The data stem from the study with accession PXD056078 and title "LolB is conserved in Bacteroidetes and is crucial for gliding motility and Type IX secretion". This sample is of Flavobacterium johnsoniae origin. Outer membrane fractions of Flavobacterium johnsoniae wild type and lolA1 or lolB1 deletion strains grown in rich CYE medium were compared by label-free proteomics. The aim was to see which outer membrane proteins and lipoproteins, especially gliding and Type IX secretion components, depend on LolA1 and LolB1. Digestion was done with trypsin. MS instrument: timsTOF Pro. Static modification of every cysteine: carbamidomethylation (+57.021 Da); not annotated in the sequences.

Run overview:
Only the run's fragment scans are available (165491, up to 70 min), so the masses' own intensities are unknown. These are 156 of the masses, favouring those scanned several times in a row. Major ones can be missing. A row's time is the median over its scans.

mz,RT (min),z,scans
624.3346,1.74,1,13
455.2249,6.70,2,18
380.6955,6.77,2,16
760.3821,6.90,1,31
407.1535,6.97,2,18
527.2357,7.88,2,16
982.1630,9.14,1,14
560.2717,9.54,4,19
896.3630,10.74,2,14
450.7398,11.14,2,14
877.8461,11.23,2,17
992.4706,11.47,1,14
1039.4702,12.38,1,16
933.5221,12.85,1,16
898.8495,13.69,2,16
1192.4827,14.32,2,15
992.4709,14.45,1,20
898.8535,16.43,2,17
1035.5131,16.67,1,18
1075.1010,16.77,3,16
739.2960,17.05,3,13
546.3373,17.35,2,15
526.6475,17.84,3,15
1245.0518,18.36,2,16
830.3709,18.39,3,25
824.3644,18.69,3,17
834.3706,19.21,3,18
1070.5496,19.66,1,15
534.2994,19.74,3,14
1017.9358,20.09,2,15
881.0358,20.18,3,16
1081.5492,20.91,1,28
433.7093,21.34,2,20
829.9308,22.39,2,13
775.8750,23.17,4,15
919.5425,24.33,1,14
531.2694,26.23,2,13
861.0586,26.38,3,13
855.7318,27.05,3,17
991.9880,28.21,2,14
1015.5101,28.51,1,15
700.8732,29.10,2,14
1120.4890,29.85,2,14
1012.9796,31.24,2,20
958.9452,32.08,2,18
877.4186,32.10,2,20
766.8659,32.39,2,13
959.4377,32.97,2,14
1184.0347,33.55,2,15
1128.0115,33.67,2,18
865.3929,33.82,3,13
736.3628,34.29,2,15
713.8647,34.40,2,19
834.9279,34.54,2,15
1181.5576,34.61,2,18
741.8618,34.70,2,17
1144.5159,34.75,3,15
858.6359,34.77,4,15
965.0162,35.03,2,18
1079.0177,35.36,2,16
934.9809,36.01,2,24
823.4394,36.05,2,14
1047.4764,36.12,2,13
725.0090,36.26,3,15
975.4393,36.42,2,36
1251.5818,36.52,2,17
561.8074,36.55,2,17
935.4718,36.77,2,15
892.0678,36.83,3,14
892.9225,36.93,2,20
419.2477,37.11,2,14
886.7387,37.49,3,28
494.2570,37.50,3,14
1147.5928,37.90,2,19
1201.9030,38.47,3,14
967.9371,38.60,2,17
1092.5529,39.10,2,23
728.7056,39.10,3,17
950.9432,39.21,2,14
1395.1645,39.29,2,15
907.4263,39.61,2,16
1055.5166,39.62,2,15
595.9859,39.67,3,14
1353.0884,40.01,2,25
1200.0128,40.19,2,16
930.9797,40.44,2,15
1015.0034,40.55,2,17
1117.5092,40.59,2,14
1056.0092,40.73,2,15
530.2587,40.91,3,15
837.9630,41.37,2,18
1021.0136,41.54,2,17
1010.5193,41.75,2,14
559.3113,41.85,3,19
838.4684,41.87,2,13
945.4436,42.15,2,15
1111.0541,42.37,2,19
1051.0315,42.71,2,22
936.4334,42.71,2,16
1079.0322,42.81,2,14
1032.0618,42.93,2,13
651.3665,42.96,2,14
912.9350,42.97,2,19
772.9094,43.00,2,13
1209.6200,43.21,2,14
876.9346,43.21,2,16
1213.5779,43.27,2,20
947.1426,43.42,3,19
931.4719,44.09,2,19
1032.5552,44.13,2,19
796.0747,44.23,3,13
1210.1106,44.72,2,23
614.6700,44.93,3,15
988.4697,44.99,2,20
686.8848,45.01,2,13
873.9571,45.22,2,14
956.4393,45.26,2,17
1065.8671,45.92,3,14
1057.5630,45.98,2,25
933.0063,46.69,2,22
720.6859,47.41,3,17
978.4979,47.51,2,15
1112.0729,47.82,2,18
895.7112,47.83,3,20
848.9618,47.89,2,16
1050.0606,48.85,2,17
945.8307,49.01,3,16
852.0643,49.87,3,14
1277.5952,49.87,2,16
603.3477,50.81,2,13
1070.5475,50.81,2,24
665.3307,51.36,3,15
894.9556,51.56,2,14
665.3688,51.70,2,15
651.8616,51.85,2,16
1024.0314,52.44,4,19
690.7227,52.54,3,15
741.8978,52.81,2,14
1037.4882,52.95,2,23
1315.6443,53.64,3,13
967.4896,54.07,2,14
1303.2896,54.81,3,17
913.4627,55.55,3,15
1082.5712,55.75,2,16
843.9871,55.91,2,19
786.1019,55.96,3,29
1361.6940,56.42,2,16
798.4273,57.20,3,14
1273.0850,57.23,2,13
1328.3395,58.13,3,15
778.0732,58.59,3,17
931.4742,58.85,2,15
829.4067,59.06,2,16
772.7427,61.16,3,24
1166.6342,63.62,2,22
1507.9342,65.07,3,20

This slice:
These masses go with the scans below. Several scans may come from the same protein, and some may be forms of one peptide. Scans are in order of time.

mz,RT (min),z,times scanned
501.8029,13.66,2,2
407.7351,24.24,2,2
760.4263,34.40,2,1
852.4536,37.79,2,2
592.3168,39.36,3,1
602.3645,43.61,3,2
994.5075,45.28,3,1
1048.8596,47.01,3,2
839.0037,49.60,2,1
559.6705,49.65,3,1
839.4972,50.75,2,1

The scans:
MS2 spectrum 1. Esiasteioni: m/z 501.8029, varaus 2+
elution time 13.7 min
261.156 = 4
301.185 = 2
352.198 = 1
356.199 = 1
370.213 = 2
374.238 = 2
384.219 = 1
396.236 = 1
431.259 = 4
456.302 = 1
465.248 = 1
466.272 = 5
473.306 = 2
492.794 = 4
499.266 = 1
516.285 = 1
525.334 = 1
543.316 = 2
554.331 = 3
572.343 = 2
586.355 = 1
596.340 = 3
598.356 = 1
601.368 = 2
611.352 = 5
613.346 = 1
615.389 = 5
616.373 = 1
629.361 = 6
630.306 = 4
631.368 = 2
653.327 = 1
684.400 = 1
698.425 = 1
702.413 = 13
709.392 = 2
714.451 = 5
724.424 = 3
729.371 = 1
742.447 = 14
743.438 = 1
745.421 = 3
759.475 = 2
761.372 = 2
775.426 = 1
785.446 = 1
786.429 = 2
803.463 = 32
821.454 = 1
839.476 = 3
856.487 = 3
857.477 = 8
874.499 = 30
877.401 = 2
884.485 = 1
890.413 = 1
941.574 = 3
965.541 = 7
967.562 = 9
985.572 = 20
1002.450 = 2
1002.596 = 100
Peaks accounted for: 261.156 (y2) | 374.238 (y3) | 431.259 (y4) | 615.389 (y6) | 702.413 (y7) | 803.463 (y8) | 874.499 (y9) | 301.185 (b3) | 572.343 (b6) | 629.361 (b7) | 742.447 (b8) | 856.487 (b9) | 598.356 (y6-NH3) | 684.400 (y7-H2O) | 785.446 (y8-H2O) | 786.429 (y8-NH3) | 857.477 (y9-NH3) | 370.213 (b4-H2O) | 554.331 (b6-H2O) | 611.352 (b7-H2O) | 601.368 (a7) | 714.451 (a8) | 492.794 (precursor-H2O²⁺) | 1002.596 (precursor)
Interpretation: KATSIAGINK, 99%

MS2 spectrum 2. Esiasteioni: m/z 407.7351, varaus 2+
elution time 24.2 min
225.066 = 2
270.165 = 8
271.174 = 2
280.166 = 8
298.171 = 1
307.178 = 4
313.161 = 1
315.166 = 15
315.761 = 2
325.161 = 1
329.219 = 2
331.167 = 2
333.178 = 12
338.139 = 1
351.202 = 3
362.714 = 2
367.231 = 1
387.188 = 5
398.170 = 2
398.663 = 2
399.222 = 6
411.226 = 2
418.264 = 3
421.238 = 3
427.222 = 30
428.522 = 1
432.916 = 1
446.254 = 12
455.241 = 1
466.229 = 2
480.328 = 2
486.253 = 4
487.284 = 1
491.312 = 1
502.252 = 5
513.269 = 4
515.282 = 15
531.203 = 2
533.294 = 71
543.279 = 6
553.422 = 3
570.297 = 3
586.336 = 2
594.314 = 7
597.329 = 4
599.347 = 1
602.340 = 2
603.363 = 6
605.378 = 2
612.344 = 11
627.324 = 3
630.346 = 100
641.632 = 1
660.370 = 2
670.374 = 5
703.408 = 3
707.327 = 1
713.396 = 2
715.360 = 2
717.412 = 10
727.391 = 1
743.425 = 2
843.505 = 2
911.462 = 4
Peaks accounted for: 333.178 (y3) | 446.254 (y4) | 533.294 (y5) | 630.346 (y6) | 743.425 (y7) | 315.166 (y3-H2O) | 515.282 (y5-H2O) | 612.344 (y6-H2O) | 351.202 (b4-H2O) | 399.222 (precursor-NH3²⁺) | 387.188 (int SLEG) | 427.222 (int PSLE)
Interpretation: ALPSLEGK, 98%

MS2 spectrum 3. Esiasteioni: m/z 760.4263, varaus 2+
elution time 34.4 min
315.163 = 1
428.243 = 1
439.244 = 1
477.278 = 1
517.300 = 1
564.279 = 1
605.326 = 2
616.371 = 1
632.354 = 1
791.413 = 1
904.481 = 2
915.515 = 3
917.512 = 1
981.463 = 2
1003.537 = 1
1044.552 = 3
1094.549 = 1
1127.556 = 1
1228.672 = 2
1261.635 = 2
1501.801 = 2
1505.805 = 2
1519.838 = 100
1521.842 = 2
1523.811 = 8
Peaks accounted for: 517.300 (y4) | 616.371 (y5) | 915.515 (y8) | 1044.552 (y9) | 1228.672 (y11) | 605.326 (b5) | 904.481 (b8) | 1003.537 (b9) | 1519.838 (precursor)
Interpretation: KYALEGELVEQIK, 90%

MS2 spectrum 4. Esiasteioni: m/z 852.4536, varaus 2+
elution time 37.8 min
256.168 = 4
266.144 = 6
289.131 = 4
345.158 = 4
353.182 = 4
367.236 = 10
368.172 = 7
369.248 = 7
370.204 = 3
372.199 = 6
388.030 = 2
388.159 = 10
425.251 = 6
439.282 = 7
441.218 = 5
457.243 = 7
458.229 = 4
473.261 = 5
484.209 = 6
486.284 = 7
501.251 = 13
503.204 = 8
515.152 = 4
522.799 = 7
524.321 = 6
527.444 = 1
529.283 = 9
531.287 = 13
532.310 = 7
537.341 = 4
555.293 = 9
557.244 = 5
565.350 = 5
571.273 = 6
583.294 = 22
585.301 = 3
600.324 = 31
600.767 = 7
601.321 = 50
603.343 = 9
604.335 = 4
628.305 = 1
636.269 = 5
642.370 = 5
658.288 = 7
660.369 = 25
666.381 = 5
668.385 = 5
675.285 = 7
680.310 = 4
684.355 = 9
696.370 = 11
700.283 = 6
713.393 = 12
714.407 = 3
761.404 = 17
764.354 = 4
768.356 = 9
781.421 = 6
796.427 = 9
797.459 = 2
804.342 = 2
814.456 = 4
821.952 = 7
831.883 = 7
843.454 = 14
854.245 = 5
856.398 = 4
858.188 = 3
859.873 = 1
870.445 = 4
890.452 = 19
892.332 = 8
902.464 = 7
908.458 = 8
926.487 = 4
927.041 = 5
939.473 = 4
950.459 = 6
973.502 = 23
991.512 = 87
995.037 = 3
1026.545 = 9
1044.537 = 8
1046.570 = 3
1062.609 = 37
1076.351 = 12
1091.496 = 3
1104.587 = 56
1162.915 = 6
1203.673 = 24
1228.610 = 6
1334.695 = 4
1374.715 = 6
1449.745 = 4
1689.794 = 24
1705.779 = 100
Peaks accounted for: 532.310 (y6) | 603.343 (y7) | 660.369 (y8) | 761.404 (y9) | 890.452 (y10) | 991.512 (y11) | 1104.587 (y12) | 1203.673 (y13) | 1334.695 (y14) | 781.421 (y16²⁺) | 256.168 (b3) | 370.204 (b4) | 501.251 (b5) | 600.324 (b6) | 713.393 (b7) | 814.456 (b8) | 1044.537 (b10) | 372.199 (y9-H2O²⁺) | 973.502 (y11-H2O) | 353.182 (b4-NH3) | 583.294 (b6-NH3) | 696.370 (b7-NH3) | 796.427 (b8-H2O) | 1026.545 (b10-H2O) | 843.454 (precursor-H2O²⁺) | 345.158 (int NMV)
Interpretation: AALNMVITETGAGSAVAK, 99%

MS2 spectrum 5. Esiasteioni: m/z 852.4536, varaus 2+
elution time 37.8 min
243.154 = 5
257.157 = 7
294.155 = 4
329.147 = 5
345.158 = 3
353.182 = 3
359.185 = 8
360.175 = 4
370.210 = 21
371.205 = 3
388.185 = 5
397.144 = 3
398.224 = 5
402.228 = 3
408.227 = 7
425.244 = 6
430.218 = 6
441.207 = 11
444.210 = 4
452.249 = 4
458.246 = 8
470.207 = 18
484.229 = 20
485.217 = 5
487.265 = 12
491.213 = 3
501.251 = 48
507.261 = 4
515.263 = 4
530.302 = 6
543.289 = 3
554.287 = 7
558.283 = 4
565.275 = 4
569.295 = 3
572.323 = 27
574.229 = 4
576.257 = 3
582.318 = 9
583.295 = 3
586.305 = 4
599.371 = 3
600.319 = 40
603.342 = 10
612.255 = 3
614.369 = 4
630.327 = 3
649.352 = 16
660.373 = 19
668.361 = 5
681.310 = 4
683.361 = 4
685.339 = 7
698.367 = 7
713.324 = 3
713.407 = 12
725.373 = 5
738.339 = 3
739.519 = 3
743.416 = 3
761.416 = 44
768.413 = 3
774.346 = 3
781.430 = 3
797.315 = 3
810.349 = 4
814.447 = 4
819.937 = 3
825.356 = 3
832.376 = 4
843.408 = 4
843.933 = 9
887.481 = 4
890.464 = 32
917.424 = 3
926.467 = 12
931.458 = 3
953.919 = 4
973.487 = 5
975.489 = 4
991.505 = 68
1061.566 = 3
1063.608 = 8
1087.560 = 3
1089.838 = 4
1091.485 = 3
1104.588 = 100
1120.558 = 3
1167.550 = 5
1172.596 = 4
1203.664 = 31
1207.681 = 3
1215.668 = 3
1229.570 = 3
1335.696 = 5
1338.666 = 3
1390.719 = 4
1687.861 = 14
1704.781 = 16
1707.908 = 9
The same precursor as scan 4 and at about the same time. Shared peaks include that scan's y7, y8, y9, y10, y11, y12, y13 and y16²⁺.
Peaks accounted for: 603.342 (y7) | 660.373 (y8) | 761.416 (y9) | 890.464 (y10) | 991.505 (y11) | 1104.588 (y12) | 1203.664 (y13) | 781.430 (y16²⁺) | 370.210 (b4) | 501.251 (b5) | 600.319 (b6) | 713.407 (b7) | 814.447 (b8) | 1172.596 (b12) | 743.416 (y9-H2O) | 973.487 (y11-H2O) | 1087.560 (y12-NH3) | 353.182 (b4-NH3) | 484.229 (b5-NH3) | 582.318 (b6-H2O) | 583.295 (b6-NH3) | 926.467 (b9-NH3) | 572.323 (a6) | 843.933 (precursor-NH3²⁺) | 345.158 (int NMV) | 458.246 (int LNMV)
Interpretation: AALNMVITETGAGSAVAK, 99%

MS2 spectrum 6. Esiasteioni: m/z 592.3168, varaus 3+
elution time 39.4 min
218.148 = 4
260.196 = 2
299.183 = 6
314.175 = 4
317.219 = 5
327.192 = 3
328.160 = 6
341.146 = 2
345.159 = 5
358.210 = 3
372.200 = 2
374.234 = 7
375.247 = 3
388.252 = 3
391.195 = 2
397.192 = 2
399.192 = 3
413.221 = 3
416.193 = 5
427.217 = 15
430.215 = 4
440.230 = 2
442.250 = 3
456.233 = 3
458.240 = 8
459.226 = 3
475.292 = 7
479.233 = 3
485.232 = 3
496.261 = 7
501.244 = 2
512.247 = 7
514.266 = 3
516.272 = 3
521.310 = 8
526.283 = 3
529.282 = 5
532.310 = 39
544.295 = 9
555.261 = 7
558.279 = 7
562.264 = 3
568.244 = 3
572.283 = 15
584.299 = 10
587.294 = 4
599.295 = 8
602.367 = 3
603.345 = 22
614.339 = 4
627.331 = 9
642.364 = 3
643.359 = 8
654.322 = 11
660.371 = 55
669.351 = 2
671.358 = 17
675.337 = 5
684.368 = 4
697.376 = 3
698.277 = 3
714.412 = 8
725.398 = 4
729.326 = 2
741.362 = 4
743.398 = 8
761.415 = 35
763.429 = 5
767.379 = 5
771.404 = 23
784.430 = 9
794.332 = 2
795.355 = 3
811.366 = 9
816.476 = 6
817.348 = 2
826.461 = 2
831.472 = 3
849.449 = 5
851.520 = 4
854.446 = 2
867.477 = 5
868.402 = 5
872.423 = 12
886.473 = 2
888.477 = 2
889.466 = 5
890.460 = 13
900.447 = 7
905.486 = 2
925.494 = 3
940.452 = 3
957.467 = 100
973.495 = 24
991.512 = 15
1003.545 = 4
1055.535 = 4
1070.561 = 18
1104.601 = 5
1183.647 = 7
Compared with scan 4, this peptide measures about 71.04 Da heavier. The peaks in common include scan 4's y6, y7, y8, y9, y10, y11 and y12. Shifted by that mass: that scan's b5 to 572.283 (b6 here), b6 to 671.358 (b7 here), b7 to 784.430 (b8 here).
Peaks accounted for: 218.148 (y2) | 317.219 (y3) | 388.252 (y4) | 475.292 (y5) | 532.310 (y6) | 603.345 (y7) | 660.371 (y8) | 761.415 (y9) | 890.460 (y10) | 991.512 (y11) | 496.261 (y11²⁺) | 1104.601 (y12) | 572.283 (b6) | 671.358 (b7) | 784.430 (b8) | 642.364 (y8-H2O) | 743.398 (y9-H2O) | 372.200 (y9-H2O²⁺) | 973.495 (y11-H2O) | 544.295 (y12-NH3²⁺) | 555.261 (b6-NH3) | 654.322 (b7-NH3) | 867.477 (b9-H2O) | 643.359 (a7) | 345.159 (int NMV) | 430.215 (int ALNM)
Interpretation: AAALNMVITETGAGSAVAK, 99%
Apparently also in the isolation window: IIGESYFNLK (2+, m/z 592.32): 260.196 (y2) | 521.310 (y4) | 684.368 (y5) | 771.404 (y6) | 900.447 (y7) | 957.467 (y8) | 1070.561 (y9)

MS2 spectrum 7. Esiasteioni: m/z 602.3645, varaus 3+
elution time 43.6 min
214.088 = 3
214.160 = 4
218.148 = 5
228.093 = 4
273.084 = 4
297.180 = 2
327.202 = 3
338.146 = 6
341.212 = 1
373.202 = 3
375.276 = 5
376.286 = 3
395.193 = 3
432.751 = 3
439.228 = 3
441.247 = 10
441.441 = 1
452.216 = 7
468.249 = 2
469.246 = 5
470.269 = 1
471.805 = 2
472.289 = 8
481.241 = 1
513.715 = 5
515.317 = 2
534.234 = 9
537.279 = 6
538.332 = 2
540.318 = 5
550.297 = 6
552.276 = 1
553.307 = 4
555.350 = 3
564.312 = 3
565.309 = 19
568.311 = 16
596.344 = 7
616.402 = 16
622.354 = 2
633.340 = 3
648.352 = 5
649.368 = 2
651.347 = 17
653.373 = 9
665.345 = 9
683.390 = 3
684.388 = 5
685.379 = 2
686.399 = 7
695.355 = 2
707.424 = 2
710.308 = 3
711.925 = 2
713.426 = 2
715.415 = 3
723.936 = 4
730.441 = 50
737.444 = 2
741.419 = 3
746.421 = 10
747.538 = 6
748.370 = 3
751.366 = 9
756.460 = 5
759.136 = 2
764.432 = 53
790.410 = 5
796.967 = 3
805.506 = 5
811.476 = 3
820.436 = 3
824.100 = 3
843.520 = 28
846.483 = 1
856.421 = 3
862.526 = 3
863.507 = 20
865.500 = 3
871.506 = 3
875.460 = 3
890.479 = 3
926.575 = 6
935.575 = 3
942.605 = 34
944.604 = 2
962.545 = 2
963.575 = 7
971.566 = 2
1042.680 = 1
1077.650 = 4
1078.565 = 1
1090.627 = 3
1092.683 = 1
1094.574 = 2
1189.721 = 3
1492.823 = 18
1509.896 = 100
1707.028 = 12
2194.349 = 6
Peaks accounted for: 616.402 (y5) | 730.441 (y6) | 843.520 (y7) | 942.605 (y8) | 471.805 (y8²⁺) | 1509.896 (y14) | 564.312 (b6) | 651.347 (b7) | 764.432 (b8) | 863.507 (b9) | 713.426 (y6-NH3) | 633.340 (b7-H2O) | 746.421 (b8-H2O) | 846.483 (b9-NH3) | 327.202 (int VLN) | 552.276 (int PVPNGS) | 568.311 (int PNGSLV)
Interpretation: VPVPNGSLVVLNLEVKK, 99%

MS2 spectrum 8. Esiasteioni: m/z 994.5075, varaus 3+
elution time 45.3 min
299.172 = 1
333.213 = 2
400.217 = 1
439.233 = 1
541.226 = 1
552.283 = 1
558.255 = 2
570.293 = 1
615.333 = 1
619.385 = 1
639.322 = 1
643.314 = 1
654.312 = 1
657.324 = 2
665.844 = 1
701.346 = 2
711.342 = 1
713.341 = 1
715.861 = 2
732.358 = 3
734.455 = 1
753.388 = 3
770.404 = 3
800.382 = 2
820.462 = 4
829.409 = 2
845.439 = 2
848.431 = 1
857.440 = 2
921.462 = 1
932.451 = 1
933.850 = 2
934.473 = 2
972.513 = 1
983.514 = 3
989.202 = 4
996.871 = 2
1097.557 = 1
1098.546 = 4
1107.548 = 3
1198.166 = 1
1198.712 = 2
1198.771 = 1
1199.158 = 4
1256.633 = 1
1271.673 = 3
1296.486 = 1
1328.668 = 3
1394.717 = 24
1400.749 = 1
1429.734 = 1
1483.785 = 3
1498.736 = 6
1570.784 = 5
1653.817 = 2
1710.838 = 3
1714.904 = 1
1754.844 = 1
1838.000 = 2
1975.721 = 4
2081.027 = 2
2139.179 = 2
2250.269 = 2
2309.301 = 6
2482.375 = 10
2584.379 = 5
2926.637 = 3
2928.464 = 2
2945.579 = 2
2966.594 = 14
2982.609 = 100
Peaks accounted for: 333.213 (y3) | 934.473 (y9) | 1097.557 (y10) | 1394.717 (y13) | 1653.817 (y16) | 1710.838 (y17) | 558.255 (b5) | 770.404 (b7) | 857.440 (b8) | 1271.673 (b12) | 1328.668 (b13) | 1429.734 (b14) | 541.226 (b5-NH3) | 654.312 (b6-NH3) | 753.388 (b7-NH3) | 1498.736 (b15-H2O) | 1570.784 (b16-NH3) | 1754.844 (b18-NH3) | 400.217 (int NATI)
Interpretation: SLNNELVSSDIVGTSAPSIYDSNATIVSK, 90%

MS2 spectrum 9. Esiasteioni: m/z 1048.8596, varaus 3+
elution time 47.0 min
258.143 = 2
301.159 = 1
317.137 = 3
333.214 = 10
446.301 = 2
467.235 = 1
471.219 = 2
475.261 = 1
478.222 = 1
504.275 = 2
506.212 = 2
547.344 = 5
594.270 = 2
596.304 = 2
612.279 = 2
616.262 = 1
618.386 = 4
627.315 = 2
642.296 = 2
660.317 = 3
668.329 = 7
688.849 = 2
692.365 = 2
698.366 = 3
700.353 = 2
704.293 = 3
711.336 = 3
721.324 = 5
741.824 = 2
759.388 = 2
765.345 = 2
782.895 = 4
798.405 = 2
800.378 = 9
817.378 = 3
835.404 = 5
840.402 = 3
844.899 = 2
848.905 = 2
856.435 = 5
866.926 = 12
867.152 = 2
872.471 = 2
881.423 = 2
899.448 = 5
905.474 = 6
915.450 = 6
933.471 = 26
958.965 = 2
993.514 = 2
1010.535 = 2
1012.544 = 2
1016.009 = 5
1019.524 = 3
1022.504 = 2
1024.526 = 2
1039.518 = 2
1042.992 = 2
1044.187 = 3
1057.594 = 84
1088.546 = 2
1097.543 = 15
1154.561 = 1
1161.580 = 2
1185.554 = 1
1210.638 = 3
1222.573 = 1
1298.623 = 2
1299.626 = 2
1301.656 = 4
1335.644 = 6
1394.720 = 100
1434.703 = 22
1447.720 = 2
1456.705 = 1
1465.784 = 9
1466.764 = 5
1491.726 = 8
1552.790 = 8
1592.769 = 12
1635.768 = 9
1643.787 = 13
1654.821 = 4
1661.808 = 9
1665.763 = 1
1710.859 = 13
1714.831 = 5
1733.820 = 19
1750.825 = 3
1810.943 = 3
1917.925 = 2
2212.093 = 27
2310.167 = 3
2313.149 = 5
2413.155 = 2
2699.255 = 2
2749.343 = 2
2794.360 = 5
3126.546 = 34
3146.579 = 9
Against scan 8, this peptide measures about 163.06 Da heavier. Shared peaks include scan 8's y3, y10, y13 and y17. Shifted by that mass: that scan's b5 to 721.324 (b6 here), b7 to 933.471 (b8 here), b12 to 1434.703 (b13 here), b13 to 1491.726 (b14 here), b14 to 1592.769 (b15 here).
Peaks accounted for: 333.214 (y3) | 446.301 (y4) | 547.344 (y5) | 618.386 (y6) | 1097.543 (y10) | 1210.638 (y11) | 1394.720 (y13) | 1552.790 (y15) | 1710.859 (y17) | 905.474 (y18²⁺) | 1019.524 (y20²⁺) | 2212.093 (y22) | 1447.720 (y28²⁺) | 478.222 (b4) | 721.324 (b6) | 933.471 (b8) | 1222.573 (b11) | 1335.644 (b12) | 1434.703 (b13) | 1491.726 (b14) | 1592.769 (b15) | 1750.825 (b17) | 2413.155 (b23) | 2699.255 (b26) | 688.849 (y13-H2O²⁺) | 1010.535 (y20-H2O²⁺) | 704.293 (b6-NH3) | 817.378 (b7-NH3) | 915.450 (b8-H2O) | 1661.808 (b16-H2O) | 1733.820 (b17-NH3) | 1917.925 (b19-NH3) | 2794.360 (b27-H2O) | 258.143 (int VGT) | 471.219 (int LNNE)
Interpretation: YSLNNELVSSDIVGTSAPSIYDSNATIVSK, 99%

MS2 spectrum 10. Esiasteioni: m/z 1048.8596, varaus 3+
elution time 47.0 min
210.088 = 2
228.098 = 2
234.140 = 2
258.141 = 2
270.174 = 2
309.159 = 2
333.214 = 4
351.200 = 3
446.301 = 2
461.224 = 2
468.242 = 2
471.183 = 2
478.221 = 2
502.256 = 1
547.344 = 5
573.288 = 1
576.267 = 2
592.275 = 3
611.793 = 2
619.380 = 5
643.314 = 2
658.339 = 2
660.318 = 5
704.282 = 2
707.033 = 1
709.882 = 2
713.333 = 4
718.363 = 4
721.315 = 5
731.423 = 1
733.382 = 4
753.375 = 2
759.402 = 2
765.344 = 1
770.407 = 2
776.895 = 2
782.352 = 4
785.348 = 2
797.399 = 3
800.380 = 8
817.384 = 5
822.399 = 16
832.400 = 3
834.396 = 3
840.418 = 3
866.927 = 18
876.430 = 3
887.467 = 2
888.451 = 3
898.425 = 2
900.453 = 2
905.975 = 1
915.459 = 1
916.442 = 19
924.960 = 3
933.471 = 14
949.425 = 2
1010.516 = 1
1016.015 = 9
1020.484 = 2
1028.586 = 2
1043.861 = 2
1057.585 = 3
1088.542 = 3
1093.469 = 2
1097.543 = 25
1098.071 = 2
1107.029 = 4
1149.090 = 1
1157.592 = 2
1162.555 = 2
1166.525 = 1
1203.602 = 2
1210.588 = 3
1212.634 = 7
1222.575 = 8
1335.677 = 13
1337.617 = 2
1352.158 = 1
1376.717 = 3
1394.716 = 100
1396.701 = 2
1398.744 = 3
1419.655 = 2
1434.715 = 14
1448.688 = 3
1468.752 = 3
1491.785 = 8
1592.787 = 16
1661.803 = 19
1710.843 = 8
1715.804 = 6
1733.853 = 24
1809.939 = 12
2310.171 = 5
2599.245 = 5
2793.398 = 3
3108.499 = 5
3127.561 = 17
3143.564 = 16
The same precursor as scan 9 and at about the same time. Recurring here: that scan's b13, b15, y3, y4, y5, y10, y13 and y17.
Peaks accounted for: 333.214 (y3) | 446.301 (y4) | 547.344 (y5) | 1097.543 (y10) | 1394.716 (y13) | 733.382 (y14²⁺) | 776.895 (y15²⁺) | 1710.843 (y17) | 1809.939 (y18) | 1212.634 (y24²⁺) | 478.221 (b4) | 592.275 (b5) | 721.315 (b6) | 834.396 (b7) | 933.471 (b8) | 1020.484 (b9) | 1222.575 (b11) | 1434.715 (b13) | 1592.787 (b15) | 1376.717 (y13-H2O) | 1010.516 (y20-H2O²⁺) | 1203.602 (y24-H2O²⁺) | 704.282 (b6-NH3) | 817.384 (b7-NH3) | 915.459 (b8-H2O) | 916.442 (b8-NH3) | 1661.803 (b16-H2O) | 1733.853 (b17-NH3) | 576.267 (int PSIYD)
Interpretation: YSLNNELVSSDIVGTSAPSIYDSNATIVSK, 99%

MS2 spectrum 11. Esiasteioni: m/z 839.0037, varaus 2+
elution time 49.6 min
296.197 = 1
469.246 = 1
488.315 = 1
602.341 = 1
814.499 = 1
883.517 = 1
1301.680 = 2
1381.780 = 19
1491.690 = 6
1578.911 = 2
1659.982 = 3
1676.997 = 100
Peaks accounted for: 488.315 (y4) | 602.341 (y5) | 814.499 (y7) | 1381.780 (y13) | 296.197 (b3)
Interpretation: VPVPNGSLVVLNLEVK, 90%

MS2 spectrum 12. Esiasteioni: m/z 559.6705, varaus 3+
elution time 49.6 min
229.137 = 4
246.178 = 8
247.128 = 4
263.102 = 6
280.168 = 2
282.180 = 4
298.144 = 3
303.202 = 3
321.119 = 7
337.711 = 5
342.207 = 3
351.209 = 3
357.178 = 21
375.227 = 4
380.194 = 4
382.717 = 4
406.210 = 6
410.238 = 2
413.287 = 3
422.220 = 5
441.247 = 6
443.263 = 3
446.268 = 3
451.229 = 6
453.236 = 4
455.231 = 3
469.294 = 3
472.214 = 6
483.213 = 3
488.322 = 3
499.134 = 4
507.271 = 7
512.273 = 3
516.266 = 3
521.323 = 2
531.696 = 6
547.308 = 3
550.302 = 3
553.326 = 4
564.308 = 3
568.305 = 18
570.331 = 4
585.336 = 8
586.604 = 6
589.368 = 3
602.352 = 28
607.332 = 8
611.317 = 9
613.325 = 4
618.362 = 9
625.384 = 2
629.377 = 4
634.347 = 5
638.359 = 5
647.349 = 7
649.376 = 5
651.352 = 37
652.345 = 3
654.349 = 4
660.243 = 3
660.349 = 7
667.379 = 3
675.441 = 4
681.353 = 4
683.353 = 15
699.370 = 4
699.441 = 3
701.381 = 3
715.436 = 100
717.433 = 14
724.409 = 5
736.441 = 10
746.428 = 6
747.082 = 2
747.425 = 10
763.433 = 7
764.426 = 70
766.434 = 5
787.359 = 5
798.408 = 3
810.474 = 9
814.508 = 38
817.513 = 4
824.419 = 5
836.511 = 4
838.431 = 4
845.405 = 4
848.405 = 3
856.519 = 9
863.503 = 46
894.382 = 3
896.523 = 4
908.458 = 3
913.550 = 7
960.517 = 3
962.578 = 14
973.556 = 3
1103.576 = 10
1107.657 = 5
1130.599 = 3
Relative to scan 7, the neutral mass is about 128.08 Da lighter. The peaks in common include that scan's b6, b7, b8 and b9. Moved by the same mass: that scan's y6 to 602.352 (y5 here), y7 to 715.436 (y6 here), y8 to 814.508 (y7 here).
Peaks accounted for: 246.178 (y2) | 375.227 (y3) | 602.352 (y5) | 715.436 (y6) | 814.508 (y7) | 564.308 (b6) | 651.352 (b7) | 764.426 (b8) | 863.503 (b9) | 962.578 (b10) | 746.428 (b8-H2O) | 736.441 (a8) | 357.178 (int NLE)
Interpretation: VPVPNGSLVVLNLEVK, 99%

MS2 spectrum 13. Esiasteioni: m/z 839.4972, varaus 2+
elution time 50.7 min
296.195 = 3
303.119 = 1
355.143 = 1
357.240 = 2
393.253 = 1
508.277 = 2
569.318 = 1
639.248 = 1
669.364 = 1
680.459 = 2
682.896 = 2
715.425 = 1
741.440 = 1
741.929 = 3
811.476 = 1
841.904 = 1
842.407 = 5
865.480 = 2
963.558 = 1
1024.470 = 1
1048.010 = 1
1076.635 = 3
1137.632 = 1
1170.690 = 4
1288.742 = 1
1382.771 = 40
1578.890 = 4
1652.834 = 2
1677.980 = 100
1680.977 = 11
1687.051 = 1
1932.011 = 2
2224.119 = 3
Peaks accounted for: 715.425 (y6) | 1170.690 (y11) | 1382.771 (y13) | 741.440 (y14²⁺) | 1578.890 (y15) | 296.195 (b3) | 393.253 (b4) | 508.277 (b5) | 963.558 (b10) | 1076.635 (b11) | 682.896 (y13-H2O²⁺) | 1677.980 (precursor)
Interpretation: VPVPN[+0.9840]GSLVVLNLEVK, 85%

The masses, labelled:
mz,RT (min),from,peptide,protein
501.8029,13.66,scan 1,KATSIAGINK,Glyceraldehyde-3-phosphate dehydrogenase (A0A1M5JR67)
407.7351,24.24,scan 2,ALPSLEGK,Glyceraldehyde-3-phosphate dehydrogenase (A0A1M5JR67)
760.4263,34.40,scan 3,KYALEGELVEQIK,Glyceraldehyde-3-phosphate dehydrogenase (A0A1M5JR67)
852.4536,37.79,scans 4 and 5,AALNMVITETGAGSAVAK,Glyceraldehyde-3-phosphate dehydrogenase (A0A1M5JR67)
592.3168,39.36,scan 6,AAALNMVITETGAGSAVAK,Glyceraldehyde-3-phosphate dehydrogenase (A0A1M5JR67)
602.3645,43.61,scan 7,VPVPNGSLVVLNLEVKK,Glyceraldehyde-3-phosphate dehydrogenase (A0A1M5JR67)
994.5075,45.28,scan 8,SLNNELVSSDIVGTSAPSIYDSNATIVSK,Glyceraldehyde-3-phosphate dehydrogenase (A0A1M5JR67)
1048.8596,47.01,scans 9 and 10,YSLNNELVSSDIVGTSAPSIYDSNATIVSK,Glyceraldehyde-3-phosphate dehydrogenase (A0A1M5JR67)
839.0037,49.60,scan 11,VPVPNGSLVVLNLEVK,Glyceraldehyde-3-phosphate dehydrogenase (A0A1M5JR67)
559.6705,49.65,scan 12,VPVPNGSLVVLNLEVK,Glyceraldehyde-3-phosphate dehydrogenase (A0A1M5JR67)
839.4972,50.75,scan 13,VPVPN[+0.9840]GSLVVLNLEVK,Glyceraldehyde-3-phosphate dehydrogenase (A0A1M5JR67)

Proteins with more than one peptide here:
- Scans 1, 2, 3, 4, 5, 6, 7, 8, 9, 10, 11, 12 and 13: 9 peptides of Glyceraldehyde-3-phosphate dehydrogenase (SAMN05444388_102659, A0A1M5JR67). These scans cover residues 340-366, 374-399 and 403-445 of its 482 residues.